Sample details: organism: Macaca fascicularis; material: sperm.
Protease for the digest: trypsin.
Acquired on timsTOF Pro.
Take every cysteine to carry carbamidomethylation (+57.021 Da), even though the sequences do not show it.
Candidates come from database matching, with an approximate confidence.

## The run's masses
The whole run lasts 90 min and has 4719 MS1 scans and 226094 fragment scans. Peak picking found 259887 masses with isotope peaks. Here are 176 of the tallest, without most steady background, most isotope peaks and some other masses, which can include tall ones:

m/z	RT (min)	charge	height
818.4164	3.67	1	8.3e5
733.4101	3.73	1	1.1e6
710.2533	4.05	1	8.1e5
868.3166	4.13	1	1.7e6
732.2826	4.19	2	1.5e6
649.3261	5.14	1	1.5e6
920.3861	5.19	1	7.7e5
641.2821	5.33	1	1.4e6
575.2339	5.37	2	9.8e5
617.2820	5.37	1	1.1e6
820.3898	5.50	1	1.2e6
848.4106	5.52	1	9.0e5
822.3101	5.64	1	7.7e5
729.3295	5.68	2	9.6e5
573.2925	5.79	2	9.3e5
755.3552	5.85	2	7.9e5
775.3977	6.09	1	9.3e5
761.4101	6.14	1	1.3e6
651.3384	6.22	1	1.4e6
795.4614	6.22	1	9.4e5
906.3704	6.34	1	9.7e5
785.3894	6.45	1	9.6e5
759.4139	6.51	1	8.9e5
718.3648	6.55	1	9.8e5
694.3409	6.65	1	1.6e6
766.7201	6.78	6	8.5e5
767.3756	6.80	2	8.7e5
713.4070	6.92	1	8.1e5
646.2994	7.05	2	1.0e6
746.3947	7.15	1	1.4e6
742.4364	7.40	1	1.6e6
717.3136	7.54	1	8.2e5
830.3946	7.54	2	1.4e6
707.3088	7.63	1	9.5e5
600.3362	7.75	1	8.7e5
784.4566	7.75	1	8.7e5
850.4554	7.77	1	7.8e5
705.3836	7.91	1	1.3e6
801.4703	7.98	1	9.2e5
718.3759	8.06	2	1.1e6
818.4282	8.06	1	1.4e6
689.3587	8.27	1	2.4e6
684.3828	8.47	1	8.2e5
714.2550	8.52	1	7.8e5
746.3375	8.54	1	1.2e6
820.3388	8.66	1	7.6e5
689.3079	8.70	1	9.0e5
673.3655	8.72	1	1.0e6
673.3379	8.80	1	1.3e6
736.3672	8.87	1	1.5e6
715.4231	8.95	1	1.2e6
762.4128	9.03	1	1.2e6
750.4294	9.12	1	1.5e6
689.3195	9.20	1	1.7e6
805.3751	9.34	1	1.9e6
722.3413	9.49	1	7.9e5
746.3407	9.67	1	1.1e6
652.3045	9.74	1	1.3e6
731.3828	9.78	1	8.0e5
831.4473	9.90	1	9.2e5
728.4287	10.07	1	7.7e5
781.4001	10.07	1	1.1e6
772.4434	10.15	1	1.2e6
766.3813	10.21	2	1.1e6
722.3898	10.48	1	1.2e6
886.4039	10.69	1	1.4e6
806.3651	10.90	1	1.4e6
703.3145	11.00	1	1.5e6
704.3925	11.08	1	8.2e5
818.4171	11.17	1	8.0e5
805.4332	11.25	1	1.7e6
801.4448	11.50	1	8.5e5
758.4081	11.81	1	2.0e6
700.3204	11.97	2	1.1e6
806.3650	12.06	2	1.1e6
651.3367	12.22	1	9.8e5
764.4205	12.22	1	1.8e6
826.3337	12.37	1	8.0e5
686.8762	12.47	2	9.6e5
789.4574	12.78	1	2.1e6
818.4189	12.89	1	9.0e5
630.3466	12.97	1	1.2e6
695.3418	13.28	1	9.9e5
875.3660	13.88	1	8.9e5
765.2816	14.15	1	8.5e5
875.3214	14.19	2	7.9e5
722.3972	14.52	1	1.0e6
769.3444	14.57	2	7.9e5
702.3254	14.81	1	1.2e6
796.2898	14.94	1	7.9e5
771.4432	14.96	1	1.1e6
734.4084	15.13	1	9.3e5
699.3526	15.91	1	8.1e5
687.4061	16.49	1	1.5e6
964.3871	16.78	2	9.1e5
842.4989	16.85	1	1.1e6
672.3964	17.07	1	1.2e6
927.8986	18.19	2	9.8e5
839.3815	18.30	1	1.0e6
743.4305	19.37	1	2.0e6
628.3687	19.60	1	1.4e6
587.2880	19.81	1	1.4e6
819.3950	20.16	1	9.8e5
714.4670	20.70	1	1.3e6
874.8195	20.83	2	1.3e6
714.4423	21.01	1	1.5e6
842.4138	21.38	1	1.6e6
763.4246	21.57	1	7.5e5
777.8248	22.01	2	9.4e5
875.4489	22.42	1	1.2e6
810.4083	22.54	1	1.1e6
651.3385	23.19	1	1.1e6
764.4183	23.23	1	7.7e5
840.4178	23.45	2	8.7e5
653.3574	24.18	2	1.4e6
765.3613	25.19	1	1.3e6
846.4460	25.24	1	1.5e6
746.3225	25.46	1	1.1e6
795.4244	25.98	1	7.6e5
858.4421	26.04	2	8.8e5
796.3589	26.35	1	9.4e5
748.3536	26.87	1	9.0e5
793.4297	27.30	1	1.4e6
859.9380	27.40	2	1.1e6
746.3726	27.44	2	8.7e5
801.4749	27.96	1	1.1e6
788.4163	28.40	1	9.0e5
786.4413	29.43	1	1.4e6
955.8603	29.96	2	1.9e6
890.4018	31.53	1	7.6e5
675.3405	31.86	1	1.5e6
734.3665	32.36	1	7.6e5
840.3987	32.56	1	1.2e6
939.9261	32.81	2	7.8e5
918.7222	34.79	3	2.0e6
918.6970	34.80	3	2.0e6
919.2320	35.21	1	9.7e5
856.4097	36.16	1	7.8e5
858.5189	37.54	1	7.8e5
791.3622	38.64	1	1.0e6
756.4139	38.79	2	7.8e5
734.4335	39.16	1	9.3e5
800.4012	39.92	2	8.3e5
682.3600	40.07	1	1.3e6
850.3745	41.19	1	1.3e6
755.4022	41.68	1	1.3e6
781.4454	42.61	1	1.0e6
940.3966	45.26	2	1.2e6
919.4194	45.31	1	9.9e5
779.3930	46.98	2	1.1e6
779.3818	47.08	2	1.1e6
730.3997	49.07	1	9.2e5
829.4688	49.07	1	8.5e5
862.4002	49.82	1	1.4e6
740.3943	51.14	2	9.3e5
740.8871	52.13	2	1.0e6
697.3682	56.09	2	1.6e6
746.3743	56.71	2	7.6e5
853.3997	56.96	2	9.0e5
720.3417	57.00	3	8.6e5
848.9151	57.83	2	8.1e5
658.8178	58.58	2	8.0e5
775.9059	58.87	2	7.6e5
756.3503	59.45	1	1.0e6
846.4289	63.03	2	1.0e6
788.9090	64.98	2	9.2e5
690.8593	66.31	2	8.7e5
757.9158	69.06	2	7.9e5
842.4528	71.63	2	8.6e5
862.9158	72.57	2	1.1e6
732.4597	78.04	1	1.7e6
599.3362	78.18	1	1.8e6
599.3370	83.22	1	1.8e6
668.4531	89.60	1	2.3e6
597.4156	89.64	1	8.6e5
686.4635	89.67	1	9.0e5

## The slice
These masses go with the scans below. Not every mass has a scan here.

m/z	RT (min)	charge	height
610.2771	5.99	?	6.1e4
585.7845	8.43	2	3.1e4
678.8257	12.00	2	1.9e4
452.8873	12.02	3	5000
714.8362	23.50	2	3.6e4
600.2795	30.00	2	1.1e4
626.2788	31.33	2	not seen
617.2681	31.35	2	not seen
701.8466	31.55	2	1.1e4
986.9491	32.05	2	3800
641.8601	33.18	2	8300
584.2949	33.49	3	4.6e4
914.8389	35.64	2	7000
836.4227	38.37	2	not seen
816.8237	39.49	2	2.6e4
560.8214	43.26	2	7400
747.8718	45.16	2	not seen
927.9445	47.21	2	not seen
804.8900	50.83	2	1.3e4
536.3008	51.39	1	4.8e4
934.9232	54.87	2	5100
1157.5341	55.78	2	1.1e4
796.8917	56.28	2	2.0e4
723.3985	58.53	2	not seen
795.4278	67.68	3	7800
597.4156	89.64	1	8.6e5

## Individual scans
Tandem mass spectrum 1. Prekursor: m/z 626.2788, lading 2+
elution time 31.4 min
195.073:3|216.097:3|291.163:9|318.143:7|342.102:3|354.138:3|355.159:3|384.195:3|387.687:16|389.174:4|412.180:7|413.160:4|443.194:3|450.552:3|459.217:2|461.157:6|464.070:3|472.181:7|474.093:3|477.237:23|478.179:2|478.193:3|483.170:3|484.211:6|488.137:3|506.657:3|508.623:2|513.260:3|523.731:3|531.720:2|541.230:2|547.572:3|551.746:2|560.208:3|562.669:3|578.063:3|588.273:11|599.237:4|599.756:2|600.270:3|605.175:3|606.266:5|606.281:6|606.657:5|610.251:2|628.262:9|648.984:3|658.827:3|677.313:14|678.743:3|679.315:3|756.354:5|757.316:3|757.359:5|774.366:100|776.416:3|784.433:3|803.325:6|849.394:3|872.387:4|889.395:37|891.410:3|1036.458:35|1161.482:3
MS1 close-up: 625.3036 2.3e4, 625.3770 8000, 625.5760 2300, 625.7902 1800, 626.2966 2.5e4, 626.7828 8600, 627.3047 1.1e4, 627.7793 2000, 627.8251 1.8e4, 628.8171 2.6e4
Labelled peaks: 291.16: y3 +GSK | 477.24: y4 +W | 606.28: y5 +E | 677.31: y6 +A | 774.37: y7 +P | 387.69: y7++ | 889.40: y8 +D | 1036.46: y9 +F | 216.10: b2 +TN | 478.19: b4 +FD | 588.27: y5-H2O | 756.35: y7-H2O | 461.16: b4-NH3 | 628.26: b6-H2O | 757.32: b7-H2O | 413.16: int. DPAE | 484.21: int. PAEW | 541.23: int. PAEWG
Best match: TNFDPAEWGSK [firm, 99%]

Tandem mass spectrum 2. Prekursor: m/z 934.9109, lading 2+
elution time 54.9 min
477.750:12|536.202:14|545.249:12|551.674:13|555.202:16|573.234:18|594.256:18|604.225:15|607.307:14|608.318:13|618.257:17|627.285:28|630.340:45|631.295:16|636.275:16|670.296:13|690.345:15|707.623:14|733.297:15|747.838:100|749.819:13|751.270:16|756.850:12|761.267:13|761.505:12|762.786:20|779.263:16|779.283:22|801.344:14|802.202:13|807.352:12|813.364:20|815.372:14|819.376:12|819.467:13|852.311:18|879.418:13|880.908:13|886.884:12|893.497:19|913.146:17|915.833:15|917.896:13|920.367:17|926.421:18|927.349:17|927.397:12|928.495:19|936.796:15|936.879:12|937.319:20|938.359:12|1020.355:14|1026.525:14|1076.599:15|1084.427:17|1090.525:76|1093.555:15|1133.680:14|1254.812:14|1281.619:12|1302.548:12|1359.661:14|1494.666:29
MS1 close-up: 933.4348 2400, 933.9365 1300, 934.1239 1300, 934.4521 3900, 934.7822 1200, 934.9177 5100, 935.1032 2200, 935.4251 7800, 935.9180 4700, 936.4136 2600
Labelled peaks: 630.34: y6 | 1090.53: y10 | 1494.67: y13 +PFC | 747.84: y13++ | 813.36: y14++ +M | 779.28: b6 | 761.27: b6-H2O
Best match: ENMPFCPSFEPDSLAK [good, 90%]

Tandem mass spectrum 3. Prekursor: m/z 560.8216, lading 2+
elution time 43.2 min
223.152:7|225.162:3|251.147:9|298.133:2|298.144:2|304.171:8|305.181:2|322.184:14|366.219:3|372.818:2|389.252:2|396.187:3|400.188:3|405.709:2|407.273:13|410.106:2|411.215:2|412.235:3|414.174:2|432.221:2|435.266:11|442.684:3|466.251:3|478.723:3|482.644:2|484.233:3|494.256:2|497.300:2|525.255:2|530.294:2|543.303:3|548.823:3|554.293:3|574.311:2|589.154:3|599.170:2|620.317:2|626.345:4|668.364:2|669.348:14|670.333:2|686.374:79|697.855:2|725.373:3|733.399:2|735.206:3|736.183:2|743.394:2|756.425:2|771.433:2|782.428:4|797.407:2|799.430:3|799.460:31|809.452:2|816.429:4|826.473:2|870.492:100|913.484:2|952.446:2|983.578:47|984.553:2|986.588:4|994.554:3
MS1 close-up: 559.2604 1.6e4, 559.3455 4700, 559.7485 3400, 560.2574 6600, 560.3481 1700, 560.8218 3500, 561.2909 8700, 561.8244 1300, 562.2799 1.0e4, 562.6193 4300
Labelled peaks: 389.25: y3 +ITR | 686.37: y6 +PAE | 799.46: y7 +I | 870.49: y8 +A | 983.58: y9 +L | 251.15: b2 +HL | 322.18: b3 +A | 435.27: b4 +I | 668.36: y6-H2O | 669.35: y6-NH3 | 782.43: y7-NH3 | 304.17: b3-H2O | 223.15: a2 | 407.27: a4
Best match: HLAIPAEITR [firm, 99%]

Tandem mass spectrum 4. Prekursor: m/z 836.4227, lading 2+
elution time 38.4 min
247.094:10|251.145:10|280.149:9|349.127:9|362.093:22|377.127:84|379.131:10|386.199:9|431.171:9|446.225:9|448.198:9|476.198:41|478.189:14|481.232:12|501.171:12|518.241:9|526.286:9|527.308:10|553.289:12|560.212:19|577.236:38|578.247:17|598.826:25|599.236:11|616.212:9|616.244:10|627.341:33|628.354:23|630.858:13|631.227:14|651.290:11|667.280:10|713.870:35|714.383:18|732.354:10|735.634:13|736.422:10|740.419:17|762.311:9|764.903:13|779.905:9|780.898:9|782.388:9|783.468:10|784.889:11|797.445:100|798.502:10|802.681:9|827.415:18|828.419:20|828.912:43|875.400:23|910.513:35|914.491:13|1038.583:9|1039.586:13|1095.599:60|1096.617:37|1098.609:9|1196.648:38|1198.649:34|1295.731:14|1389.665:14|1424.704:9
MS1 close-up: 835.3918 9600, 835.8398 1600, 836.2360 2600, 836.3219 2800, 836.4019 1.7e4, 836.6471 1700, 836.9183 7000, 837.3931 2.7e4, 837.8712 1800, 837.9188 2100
Labelled peaks: 526.29: y4 | 627.34: y5 +T | 740.42: y6 +L | 797.45: y7 +G | 910.51: y8 +L | 1038.58: y9 +Q | 1095.60: y10 +G | 1196.65: y11 +T | 598.83: y11++ | 1295.73: y12 +V | 713.87: y13++ +M | 377.13: b3 +NMM | 476.20: b4 +V | 577.24: b5 +T | 762.31: b7 +GQ | 875.40: b8 +L | 560.21: b5-NH3 | 616.24: b6-H2O | 349.13: a3 | 448.20: a4 | 827.42: p-H2O++ | 251.15: int. IH | 386.20: int. VTGQ | 481.23: int. TEIH
Best match: NMMVTGQLGLTEIHK [firm, 99%]

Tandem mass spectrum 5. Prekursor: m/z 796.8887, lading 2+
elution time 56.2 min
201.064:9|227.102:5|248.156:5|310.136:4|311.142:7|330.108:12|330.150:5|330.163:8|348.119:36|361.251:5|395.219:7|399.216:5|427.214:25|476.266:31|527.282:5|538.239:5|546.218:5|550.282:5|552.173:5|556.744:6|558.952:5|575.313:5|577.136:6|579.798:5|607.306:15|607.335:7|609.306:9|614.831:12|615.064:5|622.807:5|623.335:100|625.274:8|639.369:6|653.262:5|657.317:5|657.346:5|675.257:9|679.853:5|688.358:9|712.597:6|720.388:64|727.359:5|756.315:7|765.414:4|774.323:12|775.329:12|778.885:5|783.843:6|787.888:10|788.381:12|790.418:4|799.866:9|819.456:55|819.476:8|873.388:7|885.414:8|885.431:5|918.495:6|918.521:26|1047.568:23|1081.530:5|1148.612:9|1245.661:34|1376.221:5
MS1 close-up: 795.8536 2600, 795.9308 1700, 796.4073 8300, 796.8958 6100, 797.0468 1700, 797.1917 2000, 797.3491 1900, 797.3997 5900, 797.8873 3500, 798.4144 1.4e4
Labelled peaks: 248.16: y2 +TK | 476.27: y4 +DI | 607.31: y5 +M | 720.39: y6 +I | 819.46: y7 +V | 918.52: y8 +V | 1047.57: y9 +E | 1148.61: y10 +T | 1245.66: y11 +P | 623.34: y11++ | 348.12: b3 +MSE | 546.22: b5 +PT | 675.26: b6 +E | 774.32: b7 +V | 873.39: b8 +V | 330.11: b3-H2O | 756.32: b7-H2O | 787.89: p-H2O++ | 788.38: p-NH3++ | 227.10: int. EP | 330.16: int. TEV | 427.21: int. PTEV | 639.37: int. PTEVVI
Best match: MSEPTEVVIMDITK [firm, 99%]

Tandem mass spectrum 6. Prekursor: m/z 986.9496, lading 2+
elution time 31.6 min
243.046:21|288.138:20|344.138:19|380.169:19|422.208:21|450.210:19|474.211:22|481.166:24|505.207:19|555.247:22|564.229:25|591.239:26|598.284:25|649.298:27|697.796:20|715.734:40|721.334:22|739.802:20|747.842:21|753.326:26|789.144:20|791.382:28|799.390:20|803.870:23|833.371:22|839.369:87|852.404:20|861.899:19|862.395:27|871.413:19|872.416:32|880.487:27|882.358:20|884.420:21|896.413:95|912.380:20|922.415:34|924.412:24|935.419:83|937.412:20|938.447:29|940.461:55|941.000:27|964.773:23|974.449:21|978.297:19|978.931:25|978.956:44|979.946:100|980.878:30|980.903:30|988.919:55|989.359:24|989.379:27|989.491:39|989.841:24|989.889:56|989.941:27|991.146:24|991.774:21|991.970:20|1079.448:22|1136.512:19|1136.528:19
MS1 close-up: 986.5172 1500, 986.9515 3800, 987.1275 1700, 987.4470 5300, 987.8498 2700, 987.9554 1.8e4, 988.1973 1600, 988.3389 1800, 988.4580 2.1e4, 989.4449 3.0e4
Labelled peaks: 938.45: y19++ | 450.21: b5 | 649.30: b8 +GAA | 1136.53: b13 | 896.41: b19++ | 852.40: b18-NH3++
Best match: PSGHAGAAASESLFVSNHAY [tentative, 55%]

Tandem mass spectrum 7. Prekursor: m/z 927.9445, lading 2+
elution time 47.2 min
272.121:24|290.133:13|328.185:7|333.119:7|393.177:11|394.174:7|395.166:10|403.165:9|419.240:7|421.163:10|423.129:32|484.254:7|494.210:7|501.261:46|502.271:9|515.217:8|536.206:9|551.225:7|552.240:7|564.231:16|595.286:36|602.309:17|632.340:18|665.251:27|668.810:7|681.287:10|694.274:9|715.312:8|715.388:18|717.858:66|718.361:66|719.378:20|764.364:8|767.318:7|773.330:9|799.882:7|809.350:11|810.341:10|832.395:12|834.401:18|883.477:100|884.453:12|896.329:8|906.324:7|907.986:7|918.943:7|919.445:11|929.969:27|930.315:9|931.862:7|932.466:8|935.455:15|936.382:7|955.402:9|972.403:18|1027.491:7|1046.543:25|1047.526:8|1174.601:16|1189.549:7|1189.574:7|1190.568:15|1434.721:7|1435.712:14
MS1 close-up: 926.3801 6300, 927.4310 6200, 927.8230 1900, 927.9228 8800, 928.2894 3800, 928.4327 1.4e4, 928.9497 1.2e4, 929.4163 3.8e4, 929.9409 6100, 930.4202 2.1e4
Labelled peaks: 501.26: y4 | 602.31: y5 +T | 715.39: y6 +L | 883.48: y8 +PA | 1046.54: y9 +Y | 1174.60: y10 +Q | 1434.72: y12 +PY | 717.86: y12++ | 290.13: b3 +TST | 421.16: b4 +M | 681.29: b6 +PY | 809.35: b7 +Q | 972.40: b8 +Y | 272.12: b3-H2O | 403.17: b4-H2O | 393.18: a4 | 918.94: p-H2O++ | 919.45: p-NH3++ | 552.24: int. PYQY | 718.36: y12++ isotope
Best match: TSTMPYQYPALTPEQK [firm, 99%]

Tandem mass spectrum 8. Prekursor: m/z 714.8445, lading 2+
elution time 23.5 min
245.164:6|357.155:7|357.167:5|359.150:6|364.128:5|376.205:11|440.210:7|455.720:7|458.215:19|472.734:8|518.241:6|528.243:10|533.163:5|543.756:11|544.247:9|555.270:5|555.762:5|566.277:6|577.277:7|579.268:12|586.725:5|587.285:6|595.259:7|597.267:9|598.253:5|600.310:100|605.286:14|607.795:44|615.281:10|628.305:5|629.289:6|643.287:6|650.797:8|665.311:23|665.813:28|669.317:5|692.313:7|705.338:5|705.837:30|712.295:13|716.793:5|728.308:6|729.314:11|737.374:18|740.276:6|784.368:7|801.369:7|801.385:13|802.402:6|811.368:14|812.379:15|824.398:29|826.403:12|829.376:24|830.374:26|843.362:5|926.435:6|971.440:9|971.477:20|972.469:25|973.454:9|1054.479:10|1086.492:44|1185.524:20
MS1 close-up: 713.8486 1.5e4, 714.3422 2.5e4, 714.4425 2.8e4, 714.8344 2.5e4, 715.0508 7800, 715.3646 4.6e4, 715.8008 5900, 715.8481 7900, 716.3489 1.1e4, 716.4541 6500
Labelled peaks: 600.31: y5 | 737.37: y6 +H | 824.40: y7 +S | 971.48: y8 +F | 1086.49: y9 +D | 543.76: y9++ | 607.80: y10++ +K | 665.31: y11++ +D | 458.22: b4 | 605.29: b5 +F | 692.31: b6 +S | 829.38: b7 +H | 926.44: b8 +P | 1054.48: b9 +Q | 1185.52: b10 +M | 440.21: b4-H2O | 587.29: b5-H2O | 811.37: b7-H2O | 801.39: a7 | 705.84: p-H2O++ | 357.16: int. PQM | 359.15: int. DKD | 665.81: y11++ isotope
Best match: VDKDFSHPQMPK [firm, 99%]

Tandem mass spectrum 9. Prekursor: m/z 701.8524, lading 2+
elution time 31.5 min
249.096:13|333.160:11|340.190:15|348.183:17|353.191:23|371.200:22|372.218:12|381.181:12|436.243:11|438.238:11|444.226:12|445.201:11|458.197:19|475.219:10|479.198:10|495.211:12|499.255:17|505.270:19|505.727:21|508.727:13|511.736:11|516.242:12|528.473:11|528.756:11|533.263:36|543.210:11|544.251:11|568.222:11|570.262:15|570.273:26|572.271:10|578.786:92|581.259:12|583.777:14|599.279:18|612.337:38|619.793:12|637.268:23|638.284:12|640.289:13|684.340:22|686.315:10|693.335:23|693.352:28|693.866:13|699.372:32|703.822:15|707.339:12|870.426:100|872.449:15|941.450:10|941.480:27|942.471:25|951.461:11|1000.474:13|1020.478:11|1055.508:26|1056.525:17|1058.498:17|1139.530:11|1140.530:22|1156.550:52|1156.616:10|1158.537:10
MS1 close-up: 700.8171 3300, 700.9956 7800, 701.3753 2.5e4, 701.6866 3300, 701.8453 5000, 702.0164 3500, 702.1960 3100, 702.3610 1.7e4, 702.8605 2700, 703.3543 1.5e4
Labelled peaks: 371.20: y3 +HSK | 499.26: y4 +Q | 612.34: y5 +L | 699.37: y6 +S | 870.43: y8 +GN | 941.48: y9 +A | 1055.51: y10 +N | 1156.55: y11 +T | 578.79: y11++ | 348.18: b3 +FVT | 533.26: b5 +NA | 353.19: y3-H2O | 1139.53: y11-NH3 | 570.27: y11-NH3++ | 444.23: b4-H2O | 445.20: b4-NH3 | 516.24: b5-NH3 | 572.27: b6-H2O | 686.32: b7-H2O | 619.79: b12-H2O++ | 505.27: a5 | 693.35: p-NH3++
Best match: FVTNAGNSLQHSK [firm, 99%]

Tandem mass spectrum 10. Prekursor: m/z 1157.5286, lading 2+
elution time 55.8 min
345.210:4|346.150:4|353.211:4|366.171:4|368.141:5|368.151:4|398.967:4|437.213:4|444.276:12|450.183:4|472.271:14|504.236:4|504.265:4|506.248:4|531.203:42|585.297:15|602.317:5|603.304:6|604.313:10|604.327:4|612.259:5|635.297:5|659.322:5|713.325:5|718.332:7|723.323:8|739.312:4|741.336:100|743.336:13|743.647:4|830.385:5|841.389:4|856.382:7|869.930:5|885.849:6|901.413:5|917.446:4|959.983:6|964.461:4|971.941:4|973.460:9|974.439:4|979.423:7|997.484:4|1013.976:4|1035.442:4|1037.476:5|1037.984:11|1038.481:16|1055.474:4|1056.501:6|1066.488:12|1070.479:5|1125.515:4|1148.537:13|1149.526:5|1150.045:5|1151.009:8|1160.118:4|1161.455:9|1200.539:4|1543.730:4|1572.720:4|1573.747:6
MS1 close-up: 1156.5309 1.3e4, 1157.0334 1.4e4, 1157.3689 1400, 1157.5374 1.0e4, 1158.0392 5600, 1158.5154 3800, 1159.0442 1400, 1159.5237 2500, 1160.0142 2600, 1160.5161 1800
Labelled peaks: 612.26: y5 | 830.39: b6 | 901.41: b7 +A | 1070.48: b18++ | 1066.49: y9-NH3 | 1148.54: p-H2O++
Best match: YFYNAK[+43.0058]AGLCQPFVYGGCR [speculative, 35%]

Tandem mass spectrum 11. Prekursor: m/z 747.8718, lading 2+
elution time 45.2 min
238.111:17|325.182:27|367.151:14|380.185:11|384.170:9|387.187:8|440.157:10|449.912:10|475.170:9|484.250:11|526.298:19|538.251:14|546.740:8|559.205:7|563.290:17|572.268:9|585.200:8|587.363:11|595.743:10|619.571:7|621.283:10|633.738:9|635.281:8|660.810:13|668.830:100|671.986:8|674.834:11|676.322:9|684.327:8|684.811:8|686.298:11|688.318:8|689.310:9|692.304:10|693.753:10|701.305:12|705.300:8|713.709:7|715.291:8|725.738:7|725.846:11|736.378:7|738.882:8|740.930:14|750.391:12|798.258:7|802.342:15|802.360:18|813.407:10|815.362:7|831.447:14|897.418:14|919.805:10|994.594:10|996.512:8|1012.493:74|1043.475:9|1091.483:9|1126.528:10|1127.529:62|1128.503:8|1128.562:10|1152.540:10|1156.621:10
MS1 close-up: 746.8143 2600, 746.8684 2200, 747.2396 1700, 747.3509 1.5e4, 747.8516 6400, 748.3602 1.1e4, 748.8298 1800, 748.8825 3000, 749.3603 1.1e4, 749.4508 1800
Labelled peaks: 802.36: y6 | 1012.49: y8 +PL | 1126.53: y9 +N | 668.83: y11++ +PI | 621.28: y5-H2O | 897.42: y7-H2O | 563.29: b6-NH3 | 738.88: p-H2O++
Best match: ASPINPLYDTEFK [tentative, 60%]

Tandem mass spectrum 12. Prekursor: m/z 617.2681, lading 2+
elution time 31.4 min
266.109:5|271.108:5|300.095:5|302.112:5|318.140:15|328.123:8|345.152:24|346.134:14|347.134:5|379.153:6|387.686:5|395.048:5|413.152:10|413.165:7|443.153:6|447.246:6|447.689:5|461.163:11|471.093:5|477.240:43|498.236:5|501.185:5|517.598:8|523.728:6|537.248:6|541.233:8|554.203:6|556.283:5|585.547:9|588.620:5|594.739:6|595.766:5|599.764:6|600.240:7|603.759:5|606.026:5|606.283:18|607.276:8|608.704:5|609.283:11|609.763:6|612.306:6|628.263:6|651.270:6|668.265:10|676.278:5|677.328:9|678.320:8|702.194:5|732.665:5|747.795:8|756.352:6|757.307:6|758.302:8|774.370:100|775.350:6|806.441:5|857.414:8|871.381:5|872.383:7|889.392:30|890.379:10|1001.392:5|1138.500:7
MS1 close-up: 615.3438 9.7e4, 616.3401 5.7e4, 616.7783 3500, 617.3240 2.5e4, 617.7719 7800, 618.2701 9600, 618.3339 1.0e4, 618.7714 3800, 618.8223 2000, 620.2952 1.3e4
Compared with scan 1, this peptide measures about 18.02 Da lighter. Shared peaks include scan 1's y4, y5, y6, y7, y7++ and y8.
Labelled peaks: 477.24: y4 | 606.28: y5 +E | 677.33: y6 +A | 774.37: y7 +P | 387.69: y7++ | 889.39: y8 +D | 345.15: b3 +T[-18.0106]NF | 628.26: b6 +DPA | 757.31: b7 +E | 756.35: y7-H2O | 871.38: y8-H2O | 872.38: y8-NH3 | 328.12: b3-NH3 | 443.15: b4-NH3 | 413.17: int. DPAE | 541.23: int. PAEWG
Best match: T[-18.0106]NFDPAEWGSK [good, 85%]

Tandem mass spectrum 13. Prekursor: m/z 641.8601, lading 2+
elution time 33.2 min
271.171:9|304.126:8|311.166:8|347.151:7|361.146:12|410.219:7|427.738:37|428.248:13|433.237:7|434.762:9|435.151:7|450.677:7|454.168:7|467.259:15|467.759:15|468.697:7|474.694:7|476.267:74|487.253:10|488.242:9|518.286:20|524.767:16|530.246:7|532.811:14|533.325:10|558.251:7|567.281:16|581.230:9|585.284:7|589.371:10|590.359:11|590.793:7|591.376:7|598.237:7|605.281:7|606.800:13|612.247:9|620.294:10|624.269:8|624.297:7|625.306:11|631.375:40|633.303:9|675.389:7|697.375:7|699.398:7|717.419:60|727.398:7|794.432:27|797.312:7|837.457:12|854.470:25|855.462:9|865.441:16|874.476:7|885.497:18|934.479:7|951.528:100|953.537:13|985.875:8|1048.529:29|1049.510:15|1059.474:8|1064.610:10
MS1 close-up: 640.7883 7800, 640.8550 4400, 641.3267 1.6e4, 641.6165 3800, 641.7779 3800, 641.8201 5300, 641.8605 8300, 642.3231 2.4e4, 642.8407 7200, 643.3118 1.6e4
Labelled peaks: 589.37: y5 | 717.42: y6 +Q | 854.47: y7 +H | 427.74: y7++ | 951.53: y8 +P | 476.27: y8++ | 1064.61: y9 +L | 532.81: y9++ | 271.17: y2-NH3 | 699.40: y6-H2O | 837.46: y7-NH3 | 467.26: y8-H2O++ | 467.76: y8-NH3++
Best match: AFLPHQTVTIR [firm, 99%]

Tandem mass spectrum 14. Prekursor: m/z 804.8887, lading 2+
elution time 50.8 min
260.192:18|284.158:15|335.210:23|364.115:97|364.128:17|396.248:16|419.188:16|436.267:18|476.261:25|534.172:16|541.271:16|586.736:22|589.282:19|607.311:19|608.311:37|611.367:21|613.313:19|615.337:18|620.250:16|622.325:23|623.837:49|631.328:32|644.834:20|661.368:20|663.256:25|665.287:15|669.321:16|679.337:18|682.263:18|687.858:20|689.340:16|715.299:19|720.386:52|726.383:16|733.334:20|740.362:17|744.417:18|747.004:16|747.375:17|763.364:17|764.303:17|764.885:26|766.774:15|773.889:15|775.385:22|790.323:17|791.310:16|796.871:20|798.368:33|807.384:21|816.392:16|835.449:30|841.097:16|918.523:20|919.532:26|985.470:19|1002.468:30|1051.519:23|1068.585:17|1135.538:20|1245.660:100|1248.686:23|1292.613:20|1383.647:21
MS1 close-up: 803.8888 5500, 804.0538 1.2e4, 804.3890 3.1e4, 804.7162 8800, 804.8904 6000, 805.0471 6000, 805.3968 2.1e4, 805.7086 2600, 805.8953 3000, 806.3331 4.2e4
Compared with scan 5, the neutral mass is about 16.00 Da heavier. Recurring here: that scan's y4, y5, y6, y8 and y11. Moved by the same mass: scan 5's b3 to 364.12, b7 to 790.32.
Labelled peaks: 476.26: y4 | 607.31: y5 +M | 720.39: y6 +I | 918.52: y8 +VV | 1245.66: y11 +PTE | 687.86: y12++ +E | 364.12: b3 +M[+15.9949]SE | 790.32: b7 | 1002.47: b9 +VI | 679.34: y12-NH3++
Best match: M[+15.9949]SEPTEVVIMDITK [good, 90%]

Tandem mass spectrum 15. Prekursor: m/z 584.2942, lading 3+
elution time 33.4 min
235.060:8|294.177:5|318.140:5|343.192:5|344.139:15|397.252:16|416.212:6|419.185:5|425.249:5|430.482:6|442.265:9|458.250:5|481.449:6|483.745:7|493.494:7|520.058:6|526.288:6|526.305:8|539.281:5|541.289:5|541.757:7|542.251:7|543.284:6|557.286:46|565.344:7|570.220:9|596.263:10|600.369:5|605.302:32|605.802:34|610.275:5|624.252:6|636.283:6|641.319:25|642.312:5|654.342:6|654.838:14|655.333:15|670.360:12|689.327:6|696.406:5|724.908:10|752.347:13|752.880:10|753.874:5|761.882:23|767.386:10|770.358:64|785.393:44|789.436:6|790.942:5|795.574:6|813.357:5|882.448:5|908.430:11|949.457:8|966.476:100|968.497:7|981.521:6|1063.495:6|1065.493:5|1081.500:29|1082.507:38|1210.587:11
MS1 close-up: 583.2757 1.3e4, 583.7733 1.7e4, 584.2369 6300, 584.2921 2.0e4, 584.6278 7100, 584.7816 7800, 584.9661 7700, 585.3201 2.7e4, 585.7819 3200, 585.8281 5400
Labelled peaks: 397.25: y3 +LHK | 526.29: y4 +E | 641.32: y5 +D | 770.36: y6 +E | 966.48: y8 +PV | 483.75: y8++ | 1081.50: y9 +D | 605.30: y10++ +K | 654.84: y11++ +V | 761.88: y13++ +DV | 344.14: b3 +DID | 670.36: b6 +VVK | 785.39: b7 +D | 882.45: b8 +P | 981.52: b9 +V | 752.35: y6-H2O | 949.46: y8-NH3 | 1063.50: y9-H2O | 752.88: y13-H2O++ | 767.39: b7-H2O | 343.19: int. VKD | 442.27: int. DVVK | 605.80: y10++ isotope | 1082.51: y9 isotope
Best match: DIDVVKDPVEDELHK [firm, 99%]

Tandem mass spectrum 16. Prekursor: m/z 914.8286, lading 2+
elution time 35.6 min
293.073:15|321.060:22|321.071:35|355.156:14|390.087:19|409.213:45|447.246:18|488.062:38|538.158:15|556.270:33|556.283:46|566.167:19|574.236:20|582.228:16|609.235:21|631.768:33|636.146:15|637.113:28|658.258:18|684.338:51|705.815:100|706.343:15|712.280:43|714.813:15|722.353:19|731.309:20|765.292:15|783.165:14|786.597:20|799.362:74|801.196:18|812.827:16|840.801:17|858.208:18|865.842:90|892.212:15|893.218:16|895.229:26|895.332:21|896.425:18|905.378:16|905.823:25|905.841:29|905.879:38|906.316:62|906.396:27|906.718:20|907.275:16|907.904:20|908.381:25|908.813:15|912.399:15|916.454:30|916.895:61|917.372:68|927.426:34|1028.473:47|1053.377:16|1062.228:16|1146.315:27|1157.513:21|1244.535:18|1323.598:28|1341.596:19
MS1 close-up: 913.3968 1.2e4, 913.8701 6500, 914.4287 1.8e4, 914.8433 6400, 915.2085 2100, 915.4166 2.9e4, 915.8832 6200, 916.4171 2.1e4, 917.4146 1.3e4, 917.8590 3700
Labelled peaks: 409.21: y3 +SFR | 556.28: y4 +F | 684.34: y6 +GA | 799.36: y7 +D | 927.43: y8 +Q | 1028.47: y9 +T | 1157.51: y10 +E | 1244.54: y11 +S | 1341.60: y12 +P | 321.07: b2 +CC | 488.06: b3 +S[+79.9663] | 801.20: b6 +PSE | 1323.60: y12-H2O | 705.82: y13-H3PO4++ | 390.09: b3-H3PO4 | 783.17: b6-H2O | 293.07: a2 | 865.84: p-H3PO4++ | 905.82: p-H2O++ | 906.32: p-NH3++ | 658.26: int. PSETQD
Best match: CCS[+79.9663]PSETQDGAFSFR [firm, 99%]

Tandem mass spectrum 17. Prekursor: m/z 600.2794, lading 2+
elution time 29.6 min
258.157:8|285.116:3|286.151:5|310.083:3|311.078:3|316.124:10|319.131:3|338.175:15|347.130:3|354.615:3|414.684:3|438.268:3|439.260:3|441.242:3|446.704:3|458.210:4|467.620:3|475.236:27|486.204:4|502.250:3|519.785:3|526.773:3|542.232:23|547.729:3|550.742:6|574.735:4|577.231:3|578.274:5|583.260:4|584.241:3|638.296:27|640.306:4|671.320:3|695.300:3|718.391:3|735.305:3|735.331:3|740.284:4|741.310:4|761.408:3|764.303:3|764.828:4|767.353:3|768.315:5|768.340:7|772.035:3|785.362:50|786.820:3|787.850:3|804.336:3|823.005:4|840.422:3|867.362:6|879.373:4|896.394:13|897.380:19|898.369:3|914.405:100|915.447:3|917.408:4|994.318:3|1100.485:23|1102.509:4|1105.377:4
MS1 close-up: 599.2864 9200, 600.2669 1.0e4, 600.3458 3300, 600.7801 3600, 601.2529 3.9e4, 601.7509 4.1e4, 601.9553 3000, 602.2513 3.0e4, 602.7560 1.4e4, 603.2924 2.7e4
Labelled peaks: 338.18: y2 +YR | 475.24: y3 +H | 638.30: y4 +Y | 785.36: y5 +F | 914.41: y6 +E | 1100.49: y7 +W | 550.74: y7++ | 286.15: b2 +VW | 458.21: y3-NH3 | 768.34: y5-NH3 | 896.39: y6-H2O | 897.38: y6-NH3 | 542.23: y7-NH3++ | 258.16: a2 | 316.12: int. WE | 577.23: int. EFYH
Best match: VWEFYHYR [firm, 99%]

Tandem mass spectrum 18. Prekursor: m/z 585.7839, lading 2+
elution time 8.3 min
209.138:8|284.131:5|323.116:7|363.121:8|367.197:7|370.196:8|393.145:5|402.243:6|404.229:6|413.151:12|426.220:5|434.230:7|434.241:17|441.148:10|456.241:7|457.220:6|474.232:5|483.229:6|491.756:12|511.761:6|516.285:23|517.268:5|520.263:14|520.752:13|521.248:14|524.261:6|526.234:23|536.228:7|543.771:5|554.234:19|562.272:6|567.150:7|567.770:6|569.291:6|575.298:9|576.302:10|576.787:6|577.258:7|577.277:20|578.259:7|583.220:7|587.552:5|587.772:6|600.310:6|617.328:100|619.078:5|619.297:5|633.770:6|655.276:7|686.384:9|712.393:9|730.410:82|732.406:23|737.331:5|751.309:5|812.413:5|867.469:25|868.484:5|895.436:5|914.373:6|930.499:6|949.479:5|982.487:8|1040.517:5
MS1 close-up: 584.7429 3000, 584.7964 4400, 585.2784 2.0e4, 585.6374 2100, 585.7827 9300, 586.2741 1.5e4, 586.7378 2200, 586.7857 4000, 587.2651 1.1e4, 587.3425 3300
Labelled peaks: 402.24: y3 +LNR | 516.29: y4 +N | 617.33: y5 +T | 730.41: y6 +L | 867.47: y7 +H | 434.24: y7++ | 982.49: y8 +D | 491.76: y8++ | 520.26: y9++ +G | 441.15: b4 | 554.23: b5 +L | 655.28: b6 +T | 600.31: y5-NH3 | 712.39: y6-H2O | 483.23: y8-NH3++ | 511.76: y9-NH3++ | 536.23: b5-H2O | 751.31: b7-H2O | 576.79: p-H2O++ | 577.28: p-NH3++
Best match: MGDHLTNLNR [firm, 99%]

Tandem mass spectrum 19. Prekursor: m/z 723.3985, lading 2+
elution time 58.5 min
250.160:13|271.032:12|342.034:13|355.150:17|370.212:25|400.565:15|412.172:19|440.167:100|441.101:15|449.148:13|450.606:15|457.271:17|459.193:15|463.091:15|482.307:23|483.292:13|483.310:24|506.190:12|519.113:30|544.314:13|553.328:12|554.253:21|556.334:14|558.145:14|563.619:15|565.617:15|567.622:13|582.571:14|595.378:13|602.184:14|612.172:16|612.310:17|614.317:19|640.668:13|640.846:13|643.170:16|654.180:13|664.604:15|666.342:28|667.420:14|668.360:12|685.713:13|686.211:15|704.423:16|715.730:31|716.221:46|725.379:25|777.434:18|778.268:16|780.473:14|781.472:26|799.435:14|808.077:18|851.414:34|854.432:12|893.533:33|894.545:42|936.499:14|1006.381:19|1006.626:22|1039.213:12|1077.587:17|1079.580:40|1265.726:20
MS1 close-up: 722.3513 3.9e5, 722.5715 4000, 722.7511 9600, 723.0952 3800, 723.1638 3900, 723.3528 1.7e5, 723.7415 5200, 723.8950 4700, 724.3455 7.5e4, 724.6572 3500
Labelled peaks: no assignments
Best match: not identified

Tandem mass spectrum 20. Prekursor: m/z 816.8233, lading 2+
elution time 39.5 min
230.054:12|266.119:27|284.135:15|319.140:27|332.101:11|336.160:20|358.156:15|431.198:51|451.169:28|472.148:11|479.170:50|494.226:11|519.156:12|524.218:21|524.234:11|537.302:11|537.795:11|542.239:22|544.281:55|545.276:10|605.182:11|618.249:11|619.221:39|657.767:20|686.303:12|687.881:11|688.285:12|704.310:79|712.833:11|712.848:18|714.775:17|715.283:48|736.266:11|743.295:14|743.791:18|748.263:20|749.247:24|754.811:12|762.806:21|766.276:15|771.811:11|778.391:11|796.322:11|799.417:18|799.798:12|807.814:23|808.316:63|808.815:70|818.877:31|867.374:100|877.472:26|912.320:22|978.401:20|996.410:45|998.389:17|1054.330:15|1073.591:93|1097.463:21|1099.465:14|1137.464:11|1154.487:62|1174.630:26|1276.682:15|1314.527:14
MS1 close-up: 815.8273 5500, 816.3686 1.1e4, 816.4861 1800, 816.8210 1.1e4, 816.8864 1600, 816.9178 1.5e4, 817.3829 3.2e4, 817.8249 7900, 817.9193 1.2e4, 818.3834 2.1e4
Labelled peaks: 284.14: y2 +QH | 431.20: y3 +F | 544.28: y4 +L | 704.31: y5 +C | 867.37: y6 +Y | 996.41: y7 +E | 1097.46: y8 +T | 1154.49: y9 +G | 1314.53: y10 +C | 657.77: y10++ | 714.78: y11++ +N | 743.30: y12++ +G | 319.14: b3 +FGN | 479.17: b4 +C | 766.28: b7 +GTE | 978.40: y7-H2O | 1137.46: y9-NH3 | 519.16: b5-NH3 | 619.22: b6-H2O | 748.26: b7-H2O | 749.25: b7-NH3 | 912.32: b8-NH3 | 451.17: a4 | 807.81: p-H2O++ | 808.32: p-NH3++ | 332.10: int. GNC | 743.79: y12++ isotope | 808.82: p-NH3++ isotope
Best match: FGNCGTEYCLFQH [firm, 99%]

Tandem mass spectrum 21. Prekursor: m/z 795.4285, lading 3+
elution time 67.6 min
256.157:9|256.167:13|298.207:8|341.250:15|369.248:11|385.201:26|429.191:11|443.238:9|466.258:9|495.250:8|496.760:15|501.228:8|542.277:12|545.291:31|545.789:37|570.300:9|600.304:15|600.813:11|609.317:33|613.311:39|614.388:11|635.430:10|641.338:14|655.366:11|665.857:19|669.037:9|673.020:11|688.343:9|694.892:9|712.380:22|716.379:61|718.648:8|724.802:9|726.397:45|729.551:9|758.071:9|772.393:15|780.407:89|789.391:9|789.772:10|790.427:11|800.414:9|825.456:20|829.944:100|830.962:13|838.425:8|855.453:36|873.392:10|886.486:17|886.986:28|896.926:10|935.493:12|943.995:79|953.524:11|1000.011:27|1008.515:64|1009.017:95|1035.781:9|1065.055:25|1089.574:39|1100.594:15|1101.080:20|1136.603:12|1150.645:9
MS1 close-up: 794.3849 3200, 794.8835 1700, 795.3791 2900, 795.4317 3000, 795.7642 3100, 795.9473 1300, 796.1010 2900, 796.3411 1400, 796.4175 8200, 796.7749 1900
Labelled peaks: 855.45: y8 | 496.76: y9++ +H | 1089.57: y10 +P | 545.29: y10++ | 609.32: y11++ +Q | 665.86: y12++ +L | 716.38: y13++ +T | 780.41: y14++ +Q | 829.94: y15++ +V | 886.49: y16++ +L | 944.00: y17++ +D | 1008.52: y18++ +E | 1065.06: y19++ +L | 1100.59: y20++ +A | 256.17: b3 +IAA | 369.25: b4 +L | 613.31: b6 +ED | 726.40: b7 +L | 825.46: b8 +V | 953.52: b9 +Q | 838.43: y8-NH3 | 600.30: y11-H2O++ | 600.81: y11-NH3++ | 935.49: y17-NH3++ | 1000.01: y18-NH3++ | 1150.65: b11-NH3 | 341.25: a4 | 789.77: p-NH3+++ | 385.20: int. AALE | 429.19: int. ALED | 545.79: y10++ isotope | 886.99: y16++ isotope | 1009.02: y18++ isotope
Best match: IAALEDLVQTLQPHPAEAALQR [firm, 99%]

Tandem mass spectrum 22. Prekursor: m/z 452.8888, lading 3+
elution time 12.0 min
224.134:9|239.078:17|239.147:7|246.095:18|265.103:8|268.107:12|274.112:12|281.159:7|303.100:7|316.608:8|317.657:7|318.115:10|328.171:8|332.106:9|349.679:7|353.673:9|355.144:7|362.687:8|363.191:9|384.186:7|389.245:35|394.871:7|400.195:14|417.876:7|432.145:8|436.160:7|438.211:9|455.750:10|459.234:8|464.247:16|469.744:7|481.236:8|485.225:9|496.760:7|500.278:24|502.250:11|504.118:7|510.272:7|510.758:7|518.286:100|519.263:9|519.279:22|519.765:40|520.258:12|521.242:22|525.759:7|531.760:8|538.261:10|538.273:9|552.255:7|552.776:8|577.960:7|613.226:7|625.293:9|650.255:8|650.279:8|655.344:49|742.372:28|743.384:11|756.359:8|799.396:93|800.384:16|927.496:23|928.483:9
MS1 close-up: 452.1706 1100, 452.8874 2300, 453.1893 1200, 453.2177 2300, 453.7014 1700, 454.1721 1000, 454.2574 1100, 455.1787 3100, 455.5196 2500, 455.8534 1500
Labelled peaks: 389.25: y3 +LTR | 518.29: y4 +E | 655.34: y5 +H | 328.17: y5++ | 742.37: y6 +S | 799.40: y7 +G | 927.50: y8 +K | 464.25: y8++ | 500.28: y4-H2O | 362.69: y6-H2O++ | 519.77: y9-NH3++ | 274.11: a2 | 481.24: int. HELT
Best match: DWQKGSHELTR [firm, 99%]

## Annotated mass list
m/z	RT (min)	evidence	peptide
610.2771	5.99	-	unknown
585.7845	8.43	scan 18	MGDHLTNLNR
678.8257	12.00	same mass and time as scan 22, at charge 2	DWQKGSHELTR
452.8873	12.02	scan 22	DWQKGSHELTR
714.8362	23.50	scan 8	VDKDFSHPQMPK
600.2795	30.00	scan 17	VWEFYHYR
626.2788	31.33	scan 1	TNFDPAEWGSK
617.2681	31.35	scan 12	T[-18.0106]NFDPAEWGSK
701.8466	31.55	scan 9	FVTNAGNSLQHSK
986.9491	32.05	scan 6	PSGHAGAAASESLFVSNHAY (uncertain)
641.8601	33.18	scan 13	AFLPHQTVTIR
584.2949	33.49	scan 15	DIDVVKDPVEDELHK
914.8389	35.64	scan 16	CCS[+79.9663]PSETQDGAFSFR
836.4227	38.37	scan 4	NMMVTGQLGLTEIHK
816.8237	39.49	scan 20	FGNCGTEYCLFQH
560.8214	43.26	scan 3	HLAIPAEITR
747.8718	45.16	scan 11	ASPINPLYDTEFK (uncertain)
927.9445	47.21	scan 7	TSTMPYQYPALTPEQK
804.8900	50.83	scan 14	M[+15.9949]SEPTEVVIMDITK
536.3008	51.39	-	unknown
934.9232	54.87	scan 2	ENMPFCPSFEPDSLAK
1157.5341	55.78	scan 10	YFYNAK[+43.0058]AGLCQPFVYGGCR (only a guess)
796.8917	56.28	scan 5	MSEPTEVVIMDITK
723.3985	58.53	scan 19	unknown
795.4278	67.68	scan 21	IAALEDLVQTLQPHPAEAALQR
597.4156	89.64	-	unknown